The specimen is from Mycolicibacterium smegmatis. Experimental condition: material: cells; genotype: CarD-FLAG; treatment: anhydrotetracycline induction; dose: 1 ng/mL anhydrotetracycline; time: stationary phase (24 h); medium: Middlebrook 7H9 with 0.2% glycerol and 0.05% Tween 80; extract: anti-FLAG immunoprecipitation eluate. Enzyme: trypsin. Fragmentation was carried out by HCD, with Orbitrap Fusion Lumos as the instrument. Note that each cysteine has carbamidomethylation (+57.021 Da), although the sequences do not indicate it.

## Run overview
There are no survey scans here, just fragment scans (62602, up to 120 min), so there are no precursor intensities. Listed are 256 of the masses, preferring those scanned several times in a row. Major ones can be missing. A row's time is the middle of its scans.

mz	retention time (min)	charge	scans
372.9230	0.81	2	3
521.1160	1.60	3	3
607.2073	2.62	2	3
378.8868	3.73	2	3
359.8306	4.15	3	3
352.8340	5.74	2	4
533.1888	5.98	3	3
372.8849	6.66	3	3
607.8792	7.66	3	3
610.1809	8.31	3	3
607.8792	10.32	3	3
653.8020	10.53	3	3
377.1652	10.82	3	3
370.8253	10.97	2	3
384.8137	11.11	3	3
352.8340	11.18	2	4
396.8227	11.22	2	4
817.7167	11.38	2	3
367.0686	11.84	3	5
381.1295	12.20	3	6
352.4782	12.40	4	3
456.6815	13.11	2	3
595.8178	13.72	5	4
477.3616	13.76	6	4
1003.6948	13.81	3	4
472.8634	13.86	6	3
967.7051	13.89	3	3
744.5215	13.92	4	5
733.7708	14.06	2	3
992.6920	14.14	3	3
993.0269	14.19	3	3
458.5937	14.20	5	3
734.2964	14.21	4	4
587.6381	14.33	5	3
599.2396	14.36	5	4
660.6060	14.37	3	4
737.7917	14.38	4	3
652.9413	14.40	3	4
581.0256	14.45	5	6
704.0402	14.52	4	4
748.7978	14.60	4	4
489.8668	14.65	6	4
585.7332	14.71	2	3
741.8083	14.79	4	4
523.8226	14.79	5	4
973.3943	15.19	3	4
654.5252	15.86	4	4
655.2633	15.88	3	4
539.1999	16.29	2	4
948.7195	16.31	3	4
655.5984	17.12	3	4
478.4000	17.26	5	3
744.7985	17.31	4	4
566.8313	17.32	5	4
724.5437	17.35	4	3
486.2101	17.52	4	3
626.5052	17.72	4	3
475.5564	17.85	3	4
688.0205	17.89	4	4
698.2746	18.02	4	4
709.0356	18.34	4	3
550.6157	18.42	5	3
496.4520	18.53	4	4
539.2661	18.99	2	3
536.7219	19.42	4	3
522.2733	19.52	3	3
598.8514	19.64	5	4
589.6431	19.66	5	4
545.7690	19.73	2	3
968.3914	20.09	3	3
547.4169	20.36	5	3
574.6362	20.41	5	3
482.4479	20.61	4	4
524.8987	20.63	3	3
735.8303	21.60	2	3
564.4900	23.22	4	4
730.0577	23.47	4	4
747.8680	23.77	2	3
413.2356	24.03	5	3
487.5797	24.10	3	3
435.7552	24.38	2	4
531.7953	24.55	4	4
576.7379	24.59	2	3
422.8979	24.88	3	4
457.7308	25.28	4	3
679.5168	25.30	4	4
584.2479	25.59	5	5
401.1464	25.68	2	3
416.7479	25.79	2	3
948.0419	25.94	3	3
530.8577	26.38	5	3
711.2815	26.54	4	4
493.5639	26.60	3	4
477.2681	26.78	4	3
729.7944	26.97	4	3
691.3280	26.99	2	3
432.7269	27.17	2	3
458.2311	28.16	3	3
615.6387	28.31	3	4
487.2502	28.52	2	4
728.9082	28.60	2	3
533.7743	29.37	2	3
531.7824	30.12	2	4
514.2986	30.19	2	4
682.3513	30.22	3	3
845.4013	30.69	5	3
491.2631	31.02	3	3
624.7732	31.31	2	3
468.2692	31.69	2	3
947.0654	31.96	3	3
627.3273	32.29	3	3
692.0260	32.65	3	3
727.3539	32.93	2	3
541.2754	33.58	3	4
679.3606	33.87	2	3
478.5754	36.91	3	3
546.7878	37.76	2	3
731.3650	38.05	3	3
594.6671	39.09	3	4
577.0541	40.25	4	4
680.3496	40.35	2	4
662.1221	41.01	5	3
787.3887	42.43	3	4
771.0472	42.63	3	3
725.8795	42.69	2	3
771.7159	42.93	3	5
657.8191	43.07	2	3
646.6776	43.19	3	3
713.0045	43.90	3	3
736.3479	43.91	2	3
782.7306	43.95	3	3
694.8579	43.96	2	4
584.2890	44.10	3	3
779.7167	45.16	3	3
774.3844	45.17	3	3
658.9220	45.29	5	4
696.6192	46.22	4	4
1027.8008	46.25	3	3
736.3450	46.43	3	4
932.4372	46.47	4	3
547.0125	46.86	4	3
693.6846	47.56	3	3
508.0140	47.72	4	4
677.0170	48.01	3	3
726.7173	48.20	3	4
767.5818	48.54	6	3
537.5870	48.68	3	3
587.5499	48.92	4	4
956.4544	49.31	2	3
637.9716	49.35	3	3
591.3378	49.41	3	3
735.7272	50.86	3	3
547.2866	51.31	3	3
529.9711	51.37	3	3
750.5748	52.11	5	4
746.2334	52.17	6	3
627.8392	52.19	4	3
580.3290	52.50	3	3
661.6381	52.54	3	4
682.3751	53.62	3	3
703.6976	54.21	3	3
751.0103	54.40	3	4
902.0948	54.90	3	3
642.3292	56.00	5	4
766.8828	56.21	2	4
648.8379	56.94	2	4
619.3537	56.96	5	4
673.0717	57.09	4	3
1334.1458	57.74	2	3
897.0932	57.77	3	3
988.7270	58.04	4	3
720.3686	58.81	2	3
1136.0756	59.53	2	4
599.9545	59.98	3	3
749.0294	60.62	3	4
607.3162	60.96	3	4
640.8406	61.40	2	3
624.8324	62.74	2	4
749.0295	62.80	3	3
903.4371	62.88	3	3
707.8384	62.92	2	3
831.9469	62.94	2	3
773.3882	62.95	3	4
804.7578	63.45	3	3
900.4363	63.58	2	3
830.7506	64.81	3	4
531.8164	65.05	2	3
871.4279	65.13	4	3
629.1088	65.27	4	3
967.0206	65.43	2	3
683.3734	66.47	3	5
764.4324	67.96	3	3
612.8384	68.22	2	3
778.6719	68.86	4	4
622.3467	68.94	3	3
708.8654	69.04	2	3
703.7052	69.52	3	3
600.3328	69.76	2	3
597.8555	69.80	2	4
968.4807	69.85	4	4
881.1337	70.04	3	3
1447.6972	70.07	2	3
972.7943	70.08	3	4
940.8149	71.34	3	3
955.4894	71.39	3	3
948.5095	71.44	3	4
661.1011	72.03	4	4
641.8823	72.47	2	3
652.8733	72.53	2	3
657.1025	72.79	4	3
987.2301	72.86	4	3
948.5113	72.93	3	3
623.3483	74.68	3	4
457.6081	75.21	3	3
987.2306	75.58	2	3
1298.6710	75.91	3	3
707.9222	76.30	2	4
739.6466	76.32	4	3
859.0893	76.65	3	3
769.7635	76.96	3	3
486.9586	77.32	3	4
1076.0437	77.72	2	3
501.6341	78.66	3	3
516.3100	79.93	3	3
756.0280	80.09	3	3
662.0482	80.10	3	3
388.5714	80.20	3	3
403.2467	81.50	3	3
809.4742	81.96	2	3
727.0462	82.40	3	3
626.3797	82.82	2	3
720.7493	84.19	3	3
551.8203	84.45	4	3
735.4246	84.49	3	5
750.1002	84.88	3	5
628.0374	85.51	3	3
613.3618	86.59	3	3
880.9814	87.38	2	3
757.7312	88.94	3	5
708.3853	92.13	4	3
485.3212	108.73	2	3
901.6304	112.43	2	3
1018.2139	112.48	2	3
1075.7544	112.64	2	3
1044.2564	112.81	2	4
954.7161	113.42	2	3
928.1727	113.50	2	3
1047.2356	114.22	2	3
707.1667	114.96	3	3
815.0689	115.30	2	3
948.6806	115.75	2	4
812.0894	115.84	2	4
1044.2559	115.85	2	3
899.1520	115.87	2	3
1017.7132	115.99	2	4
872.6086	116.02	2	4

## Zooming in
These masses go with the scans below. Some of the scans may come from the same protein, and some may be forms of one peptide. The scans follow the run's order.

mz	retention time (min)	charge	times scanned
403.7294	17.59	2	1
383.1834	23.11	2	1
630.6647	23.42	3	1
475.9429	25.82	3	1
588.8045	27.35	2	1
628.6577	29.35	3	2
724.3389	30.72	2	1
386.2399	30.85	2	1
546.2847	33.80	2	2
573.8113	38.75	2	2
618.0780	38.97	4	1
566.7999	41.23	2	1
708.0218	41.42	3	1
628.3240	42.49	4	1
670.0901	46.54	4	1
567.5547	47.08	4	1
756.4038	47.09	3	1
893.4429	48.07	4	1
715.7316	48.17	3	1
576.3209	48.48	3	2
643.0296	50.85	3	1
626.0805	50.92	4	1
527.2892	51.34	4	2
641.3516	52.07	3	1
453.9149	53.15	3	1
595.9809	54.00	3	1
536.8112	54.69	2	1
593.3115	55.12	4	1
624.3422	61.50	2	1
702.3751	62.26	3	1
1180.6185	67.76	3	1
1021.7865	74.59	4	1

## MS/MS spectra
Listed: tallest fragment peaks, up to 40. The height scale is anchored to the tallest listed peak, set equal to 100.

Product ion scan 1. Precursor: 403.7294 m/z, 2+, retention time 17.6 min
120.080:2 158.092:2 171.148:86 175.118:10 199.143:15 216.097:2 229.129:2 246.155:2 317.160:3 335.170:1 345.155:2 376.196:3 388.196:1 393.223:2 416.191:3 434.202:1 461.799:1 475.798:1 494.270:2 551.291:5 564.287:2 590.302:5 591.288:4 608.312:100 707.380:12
Matched peaks: {"175.118": "y1", "246.155": "y2", "393.223": "y3", "494.270": "y4", "551.291": "y5", "608.312": "y6", "707.380": "y7", "199.143": "b2", "158.092": "y1-NH3", "229.129": "y2-NH3", "376.196": "y3-NH3", "590.302": "y6-H2O", "591.288": "y6-NH3", "171.148": "a2", "216.097": "internal-GGT", "120.080": "imm F"}
Peptide: VVGGTFAR
Conf.: 0.99

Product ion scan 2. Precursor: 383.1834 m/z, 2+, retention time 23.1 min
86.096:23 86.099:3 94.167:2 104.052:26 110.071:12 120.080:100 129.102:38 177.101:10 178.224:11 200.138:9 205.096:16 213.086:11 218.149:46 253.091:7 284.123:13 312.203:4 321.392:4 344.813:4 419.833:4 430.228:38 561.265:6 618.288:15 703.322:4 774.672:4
Matched peaks: {"218.149": "y2", "430.228": "y4", "561.265": "y5", "618.288": "y6", "205.096": "b2", "129.102": "y1-H2O", "200.138": "y2-H2O", "177.101": "a2", "213.086": "internal-PD", "284.123": "internal-PDA", "104.052": "imm M", "120.080": "imm F"}
Peptide: FGMPDAK
Conf.: 0.99

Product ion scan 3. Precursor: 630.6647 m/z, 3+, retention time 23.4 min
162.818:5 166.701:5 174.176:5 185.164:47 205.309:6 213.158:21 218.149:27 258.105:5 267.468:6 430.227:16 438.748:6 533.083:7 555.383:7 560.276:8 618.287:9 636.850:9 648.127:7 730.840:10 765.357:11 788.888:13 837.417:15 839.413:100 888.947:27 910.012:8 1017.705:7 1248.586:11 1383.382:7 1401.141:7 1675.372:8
Compared with scan 2, this peptide measures about 1124.62 Da heavier. The peaks in common include that scan's y2, y4 and y6.
Matched peaks: {"218.149": "y2", "430.227": "y4", "618.287": "y6", "765.357": "y7", "560.276": "y10++", "1248.586": "y11", "788.888": "y14++", "839.413": "y15++", "888.947": "y16++", "213.158": "b2", "636.850": "b11++", "185.164": "a2"}
Peptide: IVTATREPEKFGMPDAK
Conf.: 0.99

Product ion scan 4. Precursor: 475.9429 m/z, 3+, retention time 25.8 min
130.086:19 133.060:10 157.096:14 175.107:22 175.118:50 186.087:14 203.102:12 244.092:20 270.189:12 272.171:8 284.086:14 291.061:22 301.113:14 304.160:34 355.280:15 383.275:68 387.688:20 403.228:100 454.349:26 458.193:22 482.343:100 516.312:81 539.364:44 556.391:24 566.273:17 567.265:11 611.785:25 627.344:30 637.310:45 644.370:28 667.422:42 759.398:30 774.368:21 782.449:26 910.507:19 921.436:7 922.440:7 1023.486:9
Matched peaks: {"175.118": "y1", "304.160": "y2", "403.228": "y3", "516.312": "y4", "644.370": "y5", "759.398": "y6", "270.189": "b2", "383.275": "b3", "482.343": "b4", "539.364": "b5", "667.422": "b6", "782.449": "b7", "910.507": "b8", "627.344": "y5-NH3", "355.280": "a3", "454.349": "a4", "157.096": "internal-VG", "186.087": "internal-GQ", "244.092": "internal-QD", "301.113": "internal-GQD"}
Peptide: RIIVGQDQLVER
Conf.: 0.99
Likely interfering peptide: TTAETFHAMYPR (3+, m/z 475.56): b2 203.102, y2 272.171, y4 566.273, y5 637.310, y6 774.368, y7 921.436

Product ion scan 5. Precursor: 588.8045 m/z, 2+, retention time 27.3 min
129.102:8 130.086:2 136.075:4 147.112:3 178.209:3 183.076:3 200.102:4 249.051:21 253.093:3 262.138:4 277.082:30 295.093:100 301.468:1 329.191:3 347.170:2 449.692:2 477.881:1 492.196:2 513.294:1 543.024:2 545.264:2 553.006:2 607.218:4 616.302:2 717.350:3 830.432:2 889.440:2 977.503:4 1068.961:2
Matched peaks: {"329.191": "y3", "545.264": "y5", "616.302": "y6", "717.350": "y7", "830.432": "y8", "977.503": "y9", "200.102": "b2", "347.170": "b3", "183.076": "b2-NH3"}
Peptide: AQFLTASEPGR
Conf.: 0.90

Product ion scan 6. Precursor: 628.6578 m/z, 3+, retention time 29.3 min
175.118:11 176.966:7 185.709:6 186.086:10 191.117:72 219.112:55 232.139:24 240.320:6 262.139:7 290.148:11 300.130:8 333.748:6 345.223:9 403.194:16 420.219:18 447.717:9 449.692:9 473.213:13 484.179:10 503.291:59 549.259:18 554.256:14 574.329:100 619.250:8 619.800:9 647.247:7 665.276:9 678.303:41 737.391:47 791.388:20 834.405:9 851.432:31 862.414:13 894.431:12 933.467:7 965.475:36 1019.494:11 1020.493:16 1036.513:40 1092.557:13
Matched peaks: {"175.118": "y1", "420.219": "y4", "549.259": "y5", "678.303": "y6", "791.388": "y7", "862.414": "y8", "933.467": "y9", "1092.557": "b11", "403.194": "y4-NH3", "834.405": "y16-NH3++"}
Peptide: VVPQEQAPTAAIEEGSTR isolated at M+1
Conf.: 0.90

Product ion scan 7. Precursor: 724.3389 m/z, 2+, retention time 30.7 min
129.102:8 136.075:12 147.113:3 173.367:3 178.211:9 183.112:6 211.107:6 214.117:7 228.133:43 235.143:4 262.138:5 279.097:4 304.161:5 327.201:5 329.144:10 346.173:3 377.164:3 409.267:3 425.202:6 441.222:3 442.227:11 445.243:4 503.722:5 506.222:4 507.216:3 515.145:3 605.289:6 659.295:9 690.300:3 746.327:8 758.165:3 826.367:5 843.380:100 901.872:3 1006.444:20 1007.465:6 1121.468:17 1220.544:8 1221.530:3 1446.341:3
Matched peaks: {"304.161": "y2", "659.295": "y5", "746.327": "y6", "843.380": "y7", "1006.444": "y8", "503.722": "y8++", "1121.468": "y9", "1220.544": "y10", "228.133": "b2", "327.201": "b3", "442.227": "b4", "605.289": "b5", "211.107": "b2-NH3", "425.202": "b4-NH3", "214.117": "internal-NV", "279.097": "internal-DY", "329.144": "internal-NVD", "136.075": "imm Y"}
Peptide: LNVDYPSPEEER
Conf.: 0.99

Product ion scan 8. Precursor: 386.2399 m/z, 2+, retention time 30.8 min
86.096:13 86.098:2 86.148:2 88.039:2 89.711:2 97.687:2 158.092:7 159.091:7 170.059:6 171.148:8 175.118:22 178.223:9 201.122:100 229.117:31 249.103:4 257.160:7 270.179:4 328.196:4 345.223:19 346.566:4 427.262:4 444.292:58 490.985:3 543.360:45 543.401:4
Matched peaks: {"175.118": "y1", "345.223": "y3", "444.292": "y4", "543.360": "y5", "229.117": "b2", "158.092": "y1-NH3", "257.160": "y2-NH3", "328.196": "y3-NH3", "88.039": "a1", "201.122": "a2", "270.179": "internal-VVA", "86.096": "imm L/I"}
Peptide: DLVVAVR
Conf.: 0.75

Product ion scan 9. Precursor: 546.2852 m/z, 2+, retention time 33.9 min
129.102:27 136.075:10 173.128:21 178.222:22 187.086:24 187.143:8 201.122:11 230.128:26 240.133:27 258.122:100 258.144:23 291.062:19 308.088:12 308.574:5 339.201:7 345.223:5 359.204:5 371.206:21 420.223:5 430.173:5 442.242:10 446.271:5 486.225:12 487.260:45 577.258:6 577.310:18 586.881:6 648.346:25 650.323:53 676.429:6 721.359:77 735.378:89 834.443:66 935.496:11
Matched peaks: {"359.204": "y3", "487.260": "y5", "650.323": "y6", "721.359": "y7", "834.443": "y8", "258.122": "b2", "371.206": "b3", "442.242": "b4", "230.128": "a2", "136.075": "imm Y"}
Peptide: AWIAYGASPR
Conf.: 0.99

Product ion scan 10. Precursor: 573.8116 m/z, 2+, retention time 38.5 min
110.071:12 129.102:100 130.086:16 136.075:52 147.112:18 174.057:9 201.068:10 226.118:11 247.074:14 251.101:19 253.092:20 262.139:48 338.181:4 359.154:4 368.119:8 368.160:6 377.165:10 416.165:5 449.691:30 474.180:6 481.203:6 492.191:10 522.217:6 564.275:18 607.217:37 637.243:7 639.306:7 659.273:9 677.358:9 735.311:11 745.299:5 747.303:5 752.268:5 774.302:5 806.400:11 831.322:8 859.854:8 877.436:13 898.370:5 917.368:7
Matched peaks: {"338.181": "y2", "564.275": "y4", "677.358": "y5", "806.400": "y6", "877.436": "y7", "136.075": "imm Y"}
Peptide: LGVAELPEYR
Conf.: 0.99

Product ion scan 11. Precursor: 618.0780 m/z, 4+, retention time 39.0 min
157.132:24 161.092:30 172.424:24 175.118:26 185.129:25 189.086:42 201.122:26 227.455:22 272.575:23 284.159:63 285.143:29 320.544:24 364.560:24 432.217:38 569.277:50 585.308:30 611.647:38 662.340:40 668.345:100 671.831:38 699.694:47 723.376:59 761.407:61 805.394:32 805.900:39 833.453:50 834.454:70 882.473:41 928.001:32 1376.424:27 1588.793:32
Matched peaks: {"175.118": "y1", "432.217": "y4", "569.277": "y5", "285.143": "y5++", "668.345": "y6", "882.473": "y8", "585.308": "y11++", "699.694": "y21+++", "723.376": "y22+++", "189.086": "b2", "284.159": "b3-H2O", "161.092": "a2", "157.132": "internal-LA-CO", "185.129": "internal-LA", "201.122": "internal-SL"}
Peptide: TSLALGRPFSAGAADTATIVHGAER
Conf.: 0.90

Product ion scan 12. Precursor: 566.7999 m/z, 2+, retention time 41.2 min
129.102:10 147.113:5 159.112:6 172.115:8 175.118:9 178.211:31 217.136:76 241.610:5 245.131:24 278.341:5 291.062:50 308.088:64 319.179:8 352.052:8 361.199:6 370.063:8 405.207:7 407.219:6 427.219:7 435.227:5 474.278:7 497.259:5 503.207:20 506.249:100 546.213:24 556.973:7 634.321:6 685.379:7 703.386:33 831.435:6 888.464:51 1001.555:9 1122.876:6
Matched peaks: {"175.118": "y1", "361.199": "y2", "474.278": "y3", "703.386": "y6", "831.435": "y7", "888.464": "y8", "1001.555": "y9", "245.131": "b2", "685.379": "y6-H2O", "407.219": "y7-H2O++", "217.136": "a2"}
Peptide: MLGQGTALWR
Conf.: 0.99

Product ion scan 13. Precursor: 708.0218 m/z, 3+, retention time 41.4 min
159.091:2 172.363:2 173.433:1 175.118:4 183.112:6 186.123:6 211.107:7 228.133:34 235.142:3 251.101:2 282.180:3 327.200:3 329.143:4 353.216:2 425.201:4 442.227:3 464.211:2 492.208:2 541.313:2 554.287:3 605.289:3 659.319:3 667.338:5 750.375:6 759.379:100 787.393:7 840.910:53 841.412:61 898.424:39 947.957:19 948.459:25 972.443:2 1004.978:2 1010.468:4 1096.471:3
Compared with scan 7, the neutral mass is about 674.38 Da heavier. Shared peaks include that scan's b2, b3, b4 and b5. Moved by the same mass, divided by the ion's charge: that scan's y8++ to 840.910 (y13++ here).
Matched peaks: {"175.118": "y1", "554.287": "y8++", "667.338": "y10++", "759.379": "y12++", "840.910": "y13++", "898.424": "y14++", "947.957": "y15++", "1004.978": "y16++", "228.133": "b2", "327.200": "b3", "442.227": "b4", "605.289": "b5", "750.375": "y12-H2O++", "211.107": "b2-NH3", "425.201": "b4-NH3", "329.143": "internal-NVD", "492.208": "internal-NVDY", "841.412": "y13++ isotope", "948.459": "y15++ isotope"}
Peptide: LNVDYPSPEEEREIIYR
Conf.: 0.99

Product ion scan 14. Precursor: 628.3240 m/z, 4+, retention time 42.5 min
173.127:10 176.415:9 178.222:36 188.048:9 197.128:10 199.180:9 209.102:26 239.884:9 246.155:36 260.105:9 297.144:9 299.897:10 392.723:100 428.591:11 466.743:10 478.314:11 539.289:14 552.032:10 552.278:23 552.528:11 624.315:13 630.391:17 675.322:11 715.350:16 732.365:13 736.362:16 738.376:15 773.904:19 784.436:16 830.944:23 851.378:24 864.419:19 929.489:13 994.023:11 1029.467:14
Matched peaks: {"246.155": "y2", "784.436": "y7", "392.723": "y7++", "738.376": "y14++", "773.904": "y15++", "994.023": "y19++", "209.102": "b2", "851.378": "b7", "539.289": "internal-PGRID"}
Peptide: HAEWPMVLAASPHIADPGRIDAR
Conf.: 0.90

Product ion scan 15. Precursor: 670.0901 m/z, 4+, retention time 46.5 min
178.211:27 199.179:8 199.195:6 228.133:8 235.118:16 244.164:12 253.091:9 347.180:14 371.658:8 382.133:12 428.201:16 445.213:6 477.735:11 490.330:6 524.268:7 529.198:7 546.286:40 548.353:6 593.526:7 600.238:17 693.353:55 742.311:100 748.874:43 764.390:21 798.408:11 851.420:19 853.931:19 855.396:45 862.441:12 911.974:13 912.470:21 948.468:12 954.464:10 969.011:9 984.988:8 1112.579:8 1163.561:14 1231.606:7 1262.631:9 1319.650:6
Matched peaks: {"244.164": "y2", "546.286": "y5", "693.353": "y6", "347.180": "y6++", "764.390": "y7", "851.420": "y8", "1163.561": "y12", "1262.631": "y13", "748.874": "y15++", "798.408": "y16++", "862.441": "y17++", "911.974": "y18++", "253.091": "b2", "382.133": "b3", "529.198": "b4", "600.238": "b5", "742.311": "b7", "371.658": "b7++", "855.396": "b8", "428.201": "b8++", "954.464": "b9", "477.735": "b9++", "853.931": "y17-NH3++", "948.468": "b19-H2O++", "228.133": "internal-VQ", "235.118": "internal-PH", "912.470": "y18++ isotope"}
Peptide: DHEFAAAIVQVPHVSGPASAFSQSPK
Conf.: 0.99

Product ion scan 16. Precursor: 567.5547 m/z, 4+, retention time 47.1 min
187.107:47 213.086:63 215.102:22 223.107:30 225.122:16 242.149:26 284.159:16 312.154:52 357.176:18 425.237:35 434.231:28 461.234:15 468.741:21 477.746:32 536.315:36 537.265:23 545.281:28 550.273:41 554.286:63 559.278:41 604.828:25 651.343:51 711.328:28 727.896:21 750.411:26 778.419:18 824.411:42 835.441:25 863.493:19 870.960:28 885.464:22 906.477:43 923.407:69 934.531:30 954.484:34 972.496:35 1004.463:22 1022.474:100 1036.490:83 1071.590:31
Matched peaks: {"536.315": "y4", "651.343": "y5", "750.411": "y6", "863.493": "y7", "934.531": "y8", "1071.590": "y9", "604.828": "y10++", "727.896": "y12++", "778.419": "y13++", "835.441": "y14++", "870.960": "y15++", "906.477": "y16++", "242.149": "b2", "357.176": "b3", "225.122": "b2-NH3"}
Peptide: LQDVAANTFVHHALVDYVVR
Conf.: 0.99

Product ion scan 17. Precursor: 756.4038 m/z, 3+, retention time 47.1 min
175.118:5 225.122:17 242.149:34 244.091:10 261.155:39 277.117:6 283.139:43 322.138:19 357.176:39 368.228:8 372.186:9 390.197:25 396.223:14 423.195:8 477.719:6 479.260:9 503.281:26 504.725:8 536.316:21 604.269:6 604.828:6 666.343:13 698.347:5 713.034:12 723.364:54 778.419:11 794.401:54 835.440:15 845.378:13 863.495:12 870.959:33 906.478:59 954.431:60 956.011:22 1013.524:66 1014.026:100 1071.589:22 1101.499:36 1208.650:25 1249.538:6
The same neutral mass as scan 16, at another charge and at about the same time. Recurring here: that scan's y4, y7, y9, y10++, y13++, y14++, y15++ and y16++.
Matched peaks: {"175.118": "y1", "536.316": "y4", "863.495": "y7", "1071.589": "y9", "1208.650": "y10", "604.828": "y10++", "778.419": "y13++", "835.440": "y14++", "870.959": "y15++", "906.478": "y16++", "956.011": "y17++", "1013.524": "y18++", "242.149": "b2", "357.176": "b3", "225.122": "b2-NH3", "1014.026": "y18++ isotope"}
Peptide: LQDVAANTFVHHALVDYVVR
Conf.: 0.99
Likely interfering peptide: SAYPGQITSNM(ox)FCAGYLEGGK (3+, m/z 756.34): y3 261.155, b3 322.138, y4 390.197, y5 503.281, b6 604.269, y6 666.343, y7 723.364, y8 794.401, y9 954.431, y10 1101.499

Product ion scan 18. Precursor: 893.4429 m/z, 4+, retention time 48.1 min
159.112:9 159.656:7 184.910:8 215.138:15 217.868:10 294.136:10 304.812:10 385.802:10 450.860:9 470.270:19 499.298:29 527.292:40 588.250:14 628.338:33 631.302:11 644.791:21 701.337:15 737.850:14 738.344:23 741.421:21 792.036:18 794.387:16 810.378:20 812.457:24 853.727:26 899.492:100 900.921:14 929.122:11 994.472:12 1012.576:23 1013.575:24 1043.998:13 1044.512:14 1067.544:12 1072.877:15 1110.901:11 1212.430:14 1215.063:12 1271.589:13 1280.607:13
Matched peaks: {"470.270": "y4", "527.292": "y5", "628.338": "y6", "741.421": "y7", "812.457": "y8", "899.492": "y9", "1012.576": "y10", "737.850": "b14++", "794.387": "b15++", "853.727": "b26+++", "1271.589": "b26-NH3++", "159.112": "a2", "215.138": "internal-LT", "738.344": "b14++ isotope", "1013.575": "y10 isotope"}
Peptide: SVPASQMSHHNANLIGGDIGVGGNNMISALTGPTPR
Conf.: 0.90

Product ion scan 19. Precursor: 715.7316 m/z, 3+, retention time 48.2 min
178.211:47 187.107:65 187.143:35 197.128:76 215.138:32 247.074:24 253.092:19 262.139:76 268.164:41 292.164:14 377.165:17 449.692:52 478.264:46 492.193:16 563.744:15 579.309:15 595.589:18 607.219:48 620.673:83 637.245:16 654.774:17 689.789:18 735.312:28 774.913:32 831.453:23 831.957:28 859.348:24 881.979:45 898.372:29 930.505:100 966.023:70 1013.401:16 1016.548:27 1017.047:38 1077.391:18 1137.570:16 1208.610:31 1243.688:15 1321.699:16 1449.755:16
Matched peaks: {"478.264": "y4", "579.309": "y5", "1137.570": "y10", "1208.610": "y11", "1321.699": "y12", "1449.755": "y13", "774.913": "y14++", "831.453": "y15++", "881.979": "y16++", "930.505": "y17++", "620.673": "y17+++", "966.023": "y18++", "1016.548": "y19++", "215.138": "b2", "197.128": "b2-H2O", "268.164": "b3-H2O", "187.143": "a2", "831.957": "y15++ isotope", "1017.047": "y19++ isotope"}
Peptide: ITAPTLVQLATKDDVTPYAK
Conf.: 0.99

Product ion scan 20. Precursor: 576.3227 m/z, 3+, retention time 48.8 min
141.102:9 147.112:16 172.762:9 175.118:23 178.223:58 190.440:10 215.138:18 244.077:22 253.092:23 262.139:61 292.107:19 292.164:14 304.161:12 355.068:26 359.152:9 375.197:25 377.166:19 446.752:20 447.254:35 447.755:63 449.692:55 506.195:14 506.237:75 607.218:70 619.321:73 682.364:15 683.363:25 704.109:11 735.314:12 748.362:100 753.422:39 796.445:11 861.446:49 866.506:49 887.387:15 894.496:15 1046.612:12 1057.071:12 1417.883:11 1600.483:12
Matched peaks: {"175.118": "y1", "304.161": "y2", "375.197": "y3", "506.237": "y4", "619.321": "y5", "748.362": "y6", "861.446": "y7", "753.422": "b8", "866.506": "b9", "141.102": "a2"}
Peptide: APAKVQSALLEIMAER
Conf.: 0.99

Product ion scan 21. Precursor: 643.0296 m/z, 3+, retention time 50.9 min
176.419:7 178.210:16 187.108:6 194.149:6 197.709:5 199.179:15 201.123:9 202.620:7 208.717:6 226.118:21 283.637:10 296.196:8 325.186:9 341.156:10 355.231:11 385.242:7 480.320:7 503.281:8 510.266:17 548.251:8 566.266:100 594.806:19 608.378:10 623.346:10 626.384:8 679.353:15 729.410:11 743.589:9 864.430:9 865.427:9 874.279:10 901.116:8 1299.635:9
Matched peaks: {"341.156": "y3", "566.266": "y5", "283.637": "y5++", "679.353": "y6", "864.430": "y8", "594.806": "y11++", "355.231": "b3", "626.384": "b6", "608.378": "b6-H2O", "199.179": "a2", "201.123": "internal-TV", "226.118": "internal-PQ", "325.186": "internal-PQV", "385.242": "internal-TVAL", "510.266": "internal-PQVNA", "623.346": "internal-PQVNAL", "865.427": "y8 isotope"}
Peptide: ILQTVALPQVNALPQQGH
Conf.: 0.90

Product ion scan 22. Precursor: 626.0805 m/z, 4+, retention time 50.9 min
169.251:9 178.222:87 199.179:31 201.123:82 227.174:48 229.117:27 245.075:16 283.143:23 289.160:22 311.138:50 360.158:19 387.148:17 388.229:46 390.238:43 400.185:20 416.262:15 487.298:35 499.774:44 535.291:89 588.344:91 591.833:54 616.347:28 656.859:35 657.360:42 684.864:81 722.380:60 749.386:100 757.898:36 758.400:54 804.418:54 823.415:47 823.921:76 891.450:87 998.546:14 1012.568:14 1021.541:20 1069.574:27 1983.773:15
Matched peaks: {"289.160": "y2", "388.229": "y3", "487.298": "y4", "588.344": "y5", "804.418": "y7", "891.450": "y8", "998.546": "b8", "499.774": "b8++", "1069.574": "b9", "535.291": "b9++", "591.833": "b10++", "684.864": "b12++", "749.386": "b13++", "201.123": "internal-IS", "245.075": "internal-DE"}
Peptide: HRLVLTYDALADEISSETVVNR
Conf.: 0.99

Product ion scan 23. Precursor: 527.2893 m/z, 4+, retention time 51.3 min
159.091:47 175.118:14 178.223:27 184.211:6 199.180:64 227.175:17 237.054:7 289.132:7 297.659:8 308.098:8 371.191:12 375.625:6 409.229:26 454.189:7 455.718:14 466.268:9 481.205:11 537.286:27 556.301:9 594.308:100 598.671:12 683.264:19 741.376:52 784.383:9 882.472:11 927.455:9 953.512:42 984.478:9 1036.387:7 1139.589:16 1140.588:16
Matched peaks: {"175.118": "y1", "409.229": "y3", "537.286": "y5", "594.308": "y6", "297.659": "y6++", "741.376": "y7", "371.191": "y7++", "927.455": "y8", "227.175": "b2", "455.718": "y8-NH3++", "199.180": "a2", "159.091": "imm W"}
Peptide: LIAAGLRDQIGAWFGGAPHR
Conf.: 0.90

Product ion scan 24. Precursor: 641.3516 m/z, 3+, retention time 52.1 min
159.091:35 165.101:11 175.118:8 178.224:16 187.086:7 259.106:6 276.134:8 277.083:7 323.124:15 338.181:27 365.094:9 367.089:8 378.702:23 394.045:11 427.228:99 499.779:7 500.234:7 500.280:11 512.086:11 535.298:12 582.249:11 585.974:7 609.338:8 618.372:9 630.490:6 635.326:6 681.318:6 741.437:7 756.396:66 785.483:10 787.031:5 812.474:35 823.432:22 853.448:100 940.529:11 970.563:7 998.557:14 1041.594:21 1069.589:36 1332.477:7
Matched peaks: {"175.118": "y1", "756.396": "y7", "378.702": "y7++", "853.448": "y8", "427.228": "y8++", "741.437": "b6", "812.474": "b7", "998.557": "b8", "499.779": "b8++", "1069.589": "b9", "535.298": "b9++", "970.563": "a8", "1041.594": "a9", "159.091": "imm W"}
Peptide: NLRFPLAWAPPEANVAR
Conf.: 0.90

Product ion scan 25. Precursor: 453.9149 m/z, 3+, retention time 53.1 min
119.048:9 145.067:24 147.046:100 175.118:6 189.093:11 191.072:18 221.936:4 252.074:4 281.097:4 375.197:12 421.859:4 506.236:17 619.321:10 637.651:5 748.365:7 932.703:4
Relative to scan 20, this peptide measures about 367.22 Da lighter. Shared peaks include scan 20's y1, y3, y4, y5 and y6.
Matched peaks: {"175.118": "y1", "375.197": "y3", "506.236": "y4", "619.321": "y5", "748.365": "y6"}
Peptide: VQSALLEIMAER
Conf.: 0.90

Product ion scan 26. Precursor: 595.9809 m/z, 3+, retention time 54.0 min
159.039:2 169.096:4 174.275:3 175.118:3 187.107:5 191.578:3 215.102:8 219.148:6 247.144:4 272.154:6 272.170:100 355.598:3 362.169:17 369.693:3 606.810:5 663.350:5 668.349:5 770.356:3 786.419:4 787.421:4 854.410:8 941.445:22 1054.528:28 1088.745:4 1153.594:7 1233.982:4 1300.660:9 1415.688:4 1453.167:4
Matched peaks: {"175.118": "y1", "272.170": "y2", "272.154": "y4++", "606.810": "y10++", "663.350": "y11++", "786.419": "y13++", "215.102": "b2", "362.169": "b3", "187.107": "a2", "219.148": "internal-FV-CO", "247.144": "internal-FV"}
Peptide: VDFVLSGEIPWRDPR
Conf.: 0.99

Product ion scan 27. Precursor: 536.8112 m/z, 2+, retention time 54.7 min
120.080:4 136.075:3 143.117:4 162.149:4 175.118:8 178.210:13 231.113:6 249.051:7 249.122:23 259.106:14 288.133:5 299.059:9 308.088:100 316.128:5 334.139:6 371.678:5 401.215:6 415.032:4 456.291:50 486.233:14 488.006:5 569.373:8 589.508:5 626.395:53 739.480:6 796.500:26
Matched peaks: {"175.118": "y1", "456.291": "y4", "569.373": "y5", "626.395": "y6", "739.480": "y7", "796.500": "y8", "334.139": "b3", "259.106": "b2-H2O", "316.128": "b3-H2O", "486.233": "b5-H2O", "249.122": "a2", "120.080": "imm F"}
Peptide: EFGLGLPALR
Conf.: 0.99

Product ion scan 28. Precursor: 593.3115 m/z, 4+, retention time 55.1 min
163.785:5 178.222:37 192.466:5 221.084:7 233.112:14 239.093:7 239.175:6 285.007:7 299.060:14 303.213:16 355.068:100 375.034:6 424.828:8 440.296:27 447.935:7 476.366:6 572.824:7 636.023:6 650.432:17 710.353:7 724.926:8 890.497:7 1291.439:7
Matched peaks: {"303.213": "y2", "572.824": "y11++", "710.353": "y13++", "440.296": "b4", "650.432": "b6"}
Peptide: RLLGPLADDCDGVVGLMLGDKR
Conf.: 0.60

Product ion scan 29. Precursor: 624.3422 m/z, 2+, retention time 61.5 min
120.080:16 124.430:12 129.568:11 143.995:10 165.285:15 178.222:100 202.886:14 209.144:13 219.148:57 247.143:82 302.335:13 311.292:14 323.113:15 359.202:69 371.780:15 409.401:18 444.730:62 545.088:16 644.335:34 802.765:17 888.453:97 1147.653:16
Matched peaks: {"359.202": "y3", "644.335": "y6", "888.453": "y8", "444.730": "y8++", "247.143": "b2", "219.148": "a2", "120.080": "imm F"}
Peptide: VFLPFGLDPSR
Conf.: 0.90

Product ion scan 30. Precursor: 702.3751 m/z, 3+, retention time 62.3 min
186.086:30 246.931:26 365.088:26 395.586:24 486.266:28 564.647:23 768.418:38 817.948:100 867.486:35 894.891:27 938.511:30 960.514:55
Matched peaks: {"768.418": "y14++", "817.948": "y15++", "867.486": "y16++", "960.514": "y18++", "186.086": "b2"}
Peptide: ANADVVYVAFRDTVAAVAPR
Conf.: 0.60

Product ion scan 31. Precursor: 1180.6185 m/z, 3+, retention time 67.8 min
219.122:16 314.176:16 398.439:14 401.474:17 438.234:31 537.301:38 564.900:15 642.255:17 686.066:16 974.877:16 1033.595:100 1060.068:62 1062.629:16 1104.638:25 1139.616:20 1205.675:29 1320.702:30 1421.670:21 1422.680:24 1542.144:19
Matched peaks: {"1033.595": "y9", "1104.638": "y10", "1205.675": "y11", "1320.702": "y12", "1060.068": "y20++", "1421.670": "b14", "438.234": "internal-PPSGV", "537.301": "internal-PPSGVV", "1422.680": "b14 isotope"}
Peptide: AHGGELVLGEEVTEPPSGVVVYDTAPTALLSIYR
Conf.: 0.60

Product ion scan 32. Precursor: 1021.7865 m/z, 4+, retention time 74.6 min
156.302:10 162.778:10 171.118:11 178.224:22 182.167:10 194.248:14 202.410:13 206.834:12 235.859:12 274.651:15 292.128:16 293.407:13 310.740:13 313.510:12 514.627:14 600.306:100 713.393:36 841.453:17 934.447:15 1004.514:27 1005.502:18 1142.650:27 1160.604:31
Matched peaks: {"600.306": "y5", "713.393": "y6", "841.453": "y7", "1004.514": "y8", "1160.604": "y10", "1142.650": "b11", "292.128": "internal-YQ"}
Peptide: KISIGGQTFPLPSPFLVMATQNPIEQEGVYQLPEAQR
Conf.: 0.60

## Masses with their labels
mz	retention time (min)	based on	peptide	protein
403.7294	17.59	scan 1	VVGGTFAR	AAA_3 ATPase associated with various cellular activities (I7FDE1)
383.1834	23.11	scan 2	FGMPDAK	AAA_3 ATPase associated with various cellular activities (I7FDE1)
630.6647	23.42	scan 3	IVTATREPEKFGMPDAK	AAA_3 ATPase associated with various cellular activities (I7FDE1)
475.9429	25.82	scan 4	RIIVGQDQLVER	AAA_3 ATPase associated with various cellular activities (I7FDE1)
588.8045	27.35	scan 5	AQFLTASEPGR	Transcriptional regulator (I7G144)
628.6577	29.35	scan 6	VVPQEQAPTAAIEEGSTR isolated at M+1	embA
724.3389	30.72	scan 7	LNVDYPSPEEER	AAA_3 ATPase associated with various cellular activities (I7FDE1)
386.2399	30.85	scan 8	DLVVAVR (uncertain)	P49 protein (A0QUY1), if the peptide is right
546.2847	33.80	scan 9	AWIAYGASPR	AAA_3 ATPase associated with various cellular activities (I7FDE1)
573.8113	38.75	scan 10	LGVAELPEYR	embA
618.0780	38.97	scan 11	TSLALGRPFSAGAADTATIVHGAER	Transcriptional regulator (I7G144)
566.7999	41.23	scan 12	MLGQGTALWR	P49 protein (A0QUY1)
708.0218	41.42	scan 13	LNVDYPSPEEEREIIYR	AAA_3 ATPase associated with various cellular activities (I7FDE1)
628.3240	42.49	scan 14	HAEWPMVLAASPHIADPGRIDAR	P49 protein (A0QUY1)
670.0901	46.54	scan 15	DHEFAAAIVQVPHVSGPASAFSQSPK	Alpha/beta hydrolase (A0R0N6)
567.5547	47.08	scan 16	LQDVAANTFVHHALVDYVVR	AAA_3 ATPase associated with various cellular activities (I7FDE1)
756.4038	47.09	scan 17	LQDVAANTFVHHALVDYVVR	AAA_3 ATPase associated with various cellular activities (I7FDE1)
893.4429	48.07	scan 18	SVPASQMSHHNANLIGGDIGVGGNNMISALTGPTPR	P49 protein (A0QUY1)
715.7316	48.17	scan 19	ITAPTLVQLATKDDVTPYAK	Alpha/beta hydrolase (A0R0N6)
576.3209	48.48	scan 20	APAKVQSALLEIMAER	AAA_3 ATPase associated with various cellular activities (I7FDE1)
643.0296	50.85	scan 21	ILQTVALPQVNALPQQGH	AAA_3 ATPase associated with various cellular activities (I7FDE1)
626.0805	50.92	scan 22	HRLVLTYDALADEISSETVVNR	AAA_3 ATPase associated with various cellular activities (I7FDE1)
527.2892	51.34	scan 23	LIAAGLRDQIGAWFGGAPHR	Alpha/beta hydrolase (A0R0N6)
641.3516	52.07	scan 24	NLRFPLAWAPPEANVAR	embA
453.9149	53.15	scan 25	VQSALLEIMAER	AAA_3 ATPase associated with various cellular activities (I7FDE1)
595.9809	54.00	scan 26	VDFVLSGEIPWRDPR	P49 protein (A0QUY1)
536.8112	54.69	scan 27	EFGLGLPALR	P49 protein (A0QUY1)
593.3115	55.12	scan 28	RLLGPLADDCDGVVGLMLGDKR (uncertain)	P49 protein (A0QUY1), if the peptide is right
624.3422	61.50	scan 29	VFLPFGLDPSR	embA
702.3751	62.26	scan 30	ANADVVYVAFRDTVAAVAPR (uncertain)	embA, if the peptide is right
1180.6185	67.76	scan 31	AHGGELVLGEEVTEPPSGVVVYDTAPTALLSIYR (uncertain)	P49 protein (A0QUY1), if the peptide is right
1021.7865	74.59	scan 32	KISIGGQTFPLPSPFLVMATQNPIEQEGVYQLPEAQR (uncertain)	AAA_3 ATPase associated with various cellular activities (I7FDE1), if the peptide is right

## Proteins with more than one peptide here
- Scans 1, 2, 3, 4, 7, 9, 13, 16, 17, 20, 21, 22 and 25: 12 peptides of AAA_3 ATPase associated with various cellular activities (MSMEI_3066, I7FDE1). These scans cover residues 61-72, 103-110, 155-170, 214-230, 250-296 and 332-371 of its 387 residues. Scan 32 may belong here too.
- Scans 5 and 11: 2 peptides of Transcriptional regulator (MSMEI_2933, I7G144). These scans cover residues 21-31 and 351-375 of its 578 residues.
- Scans 6, 10, 24 and 29: 4 peptides of Integral membrane indolylacetylinositol arabinosyltransferase EmbA (embA, I7GFQ4). These scans cover residues 826-836, 924-940, 997-1006 and 1063-1080 of its 1094 residues. Scan 30 may belong here too.
- Scans 12, 14, 18, 26 and 27: 5 peptides of P49 protein (MSMEG_2377, A0QUY1). These scans cover residues 155-164, 283-297, 325-347, 390-425 and 465-474 of its 474 residues. Scans 8, 28 and 31 may belong here too.
- Scans 15, 19 and 23: 3 peptides of Alpha/beta hydrolase (MSMEG_4450, A0R0N6). These scans cover residues 130-155, 160-179 and 243-262 of its 311 residues.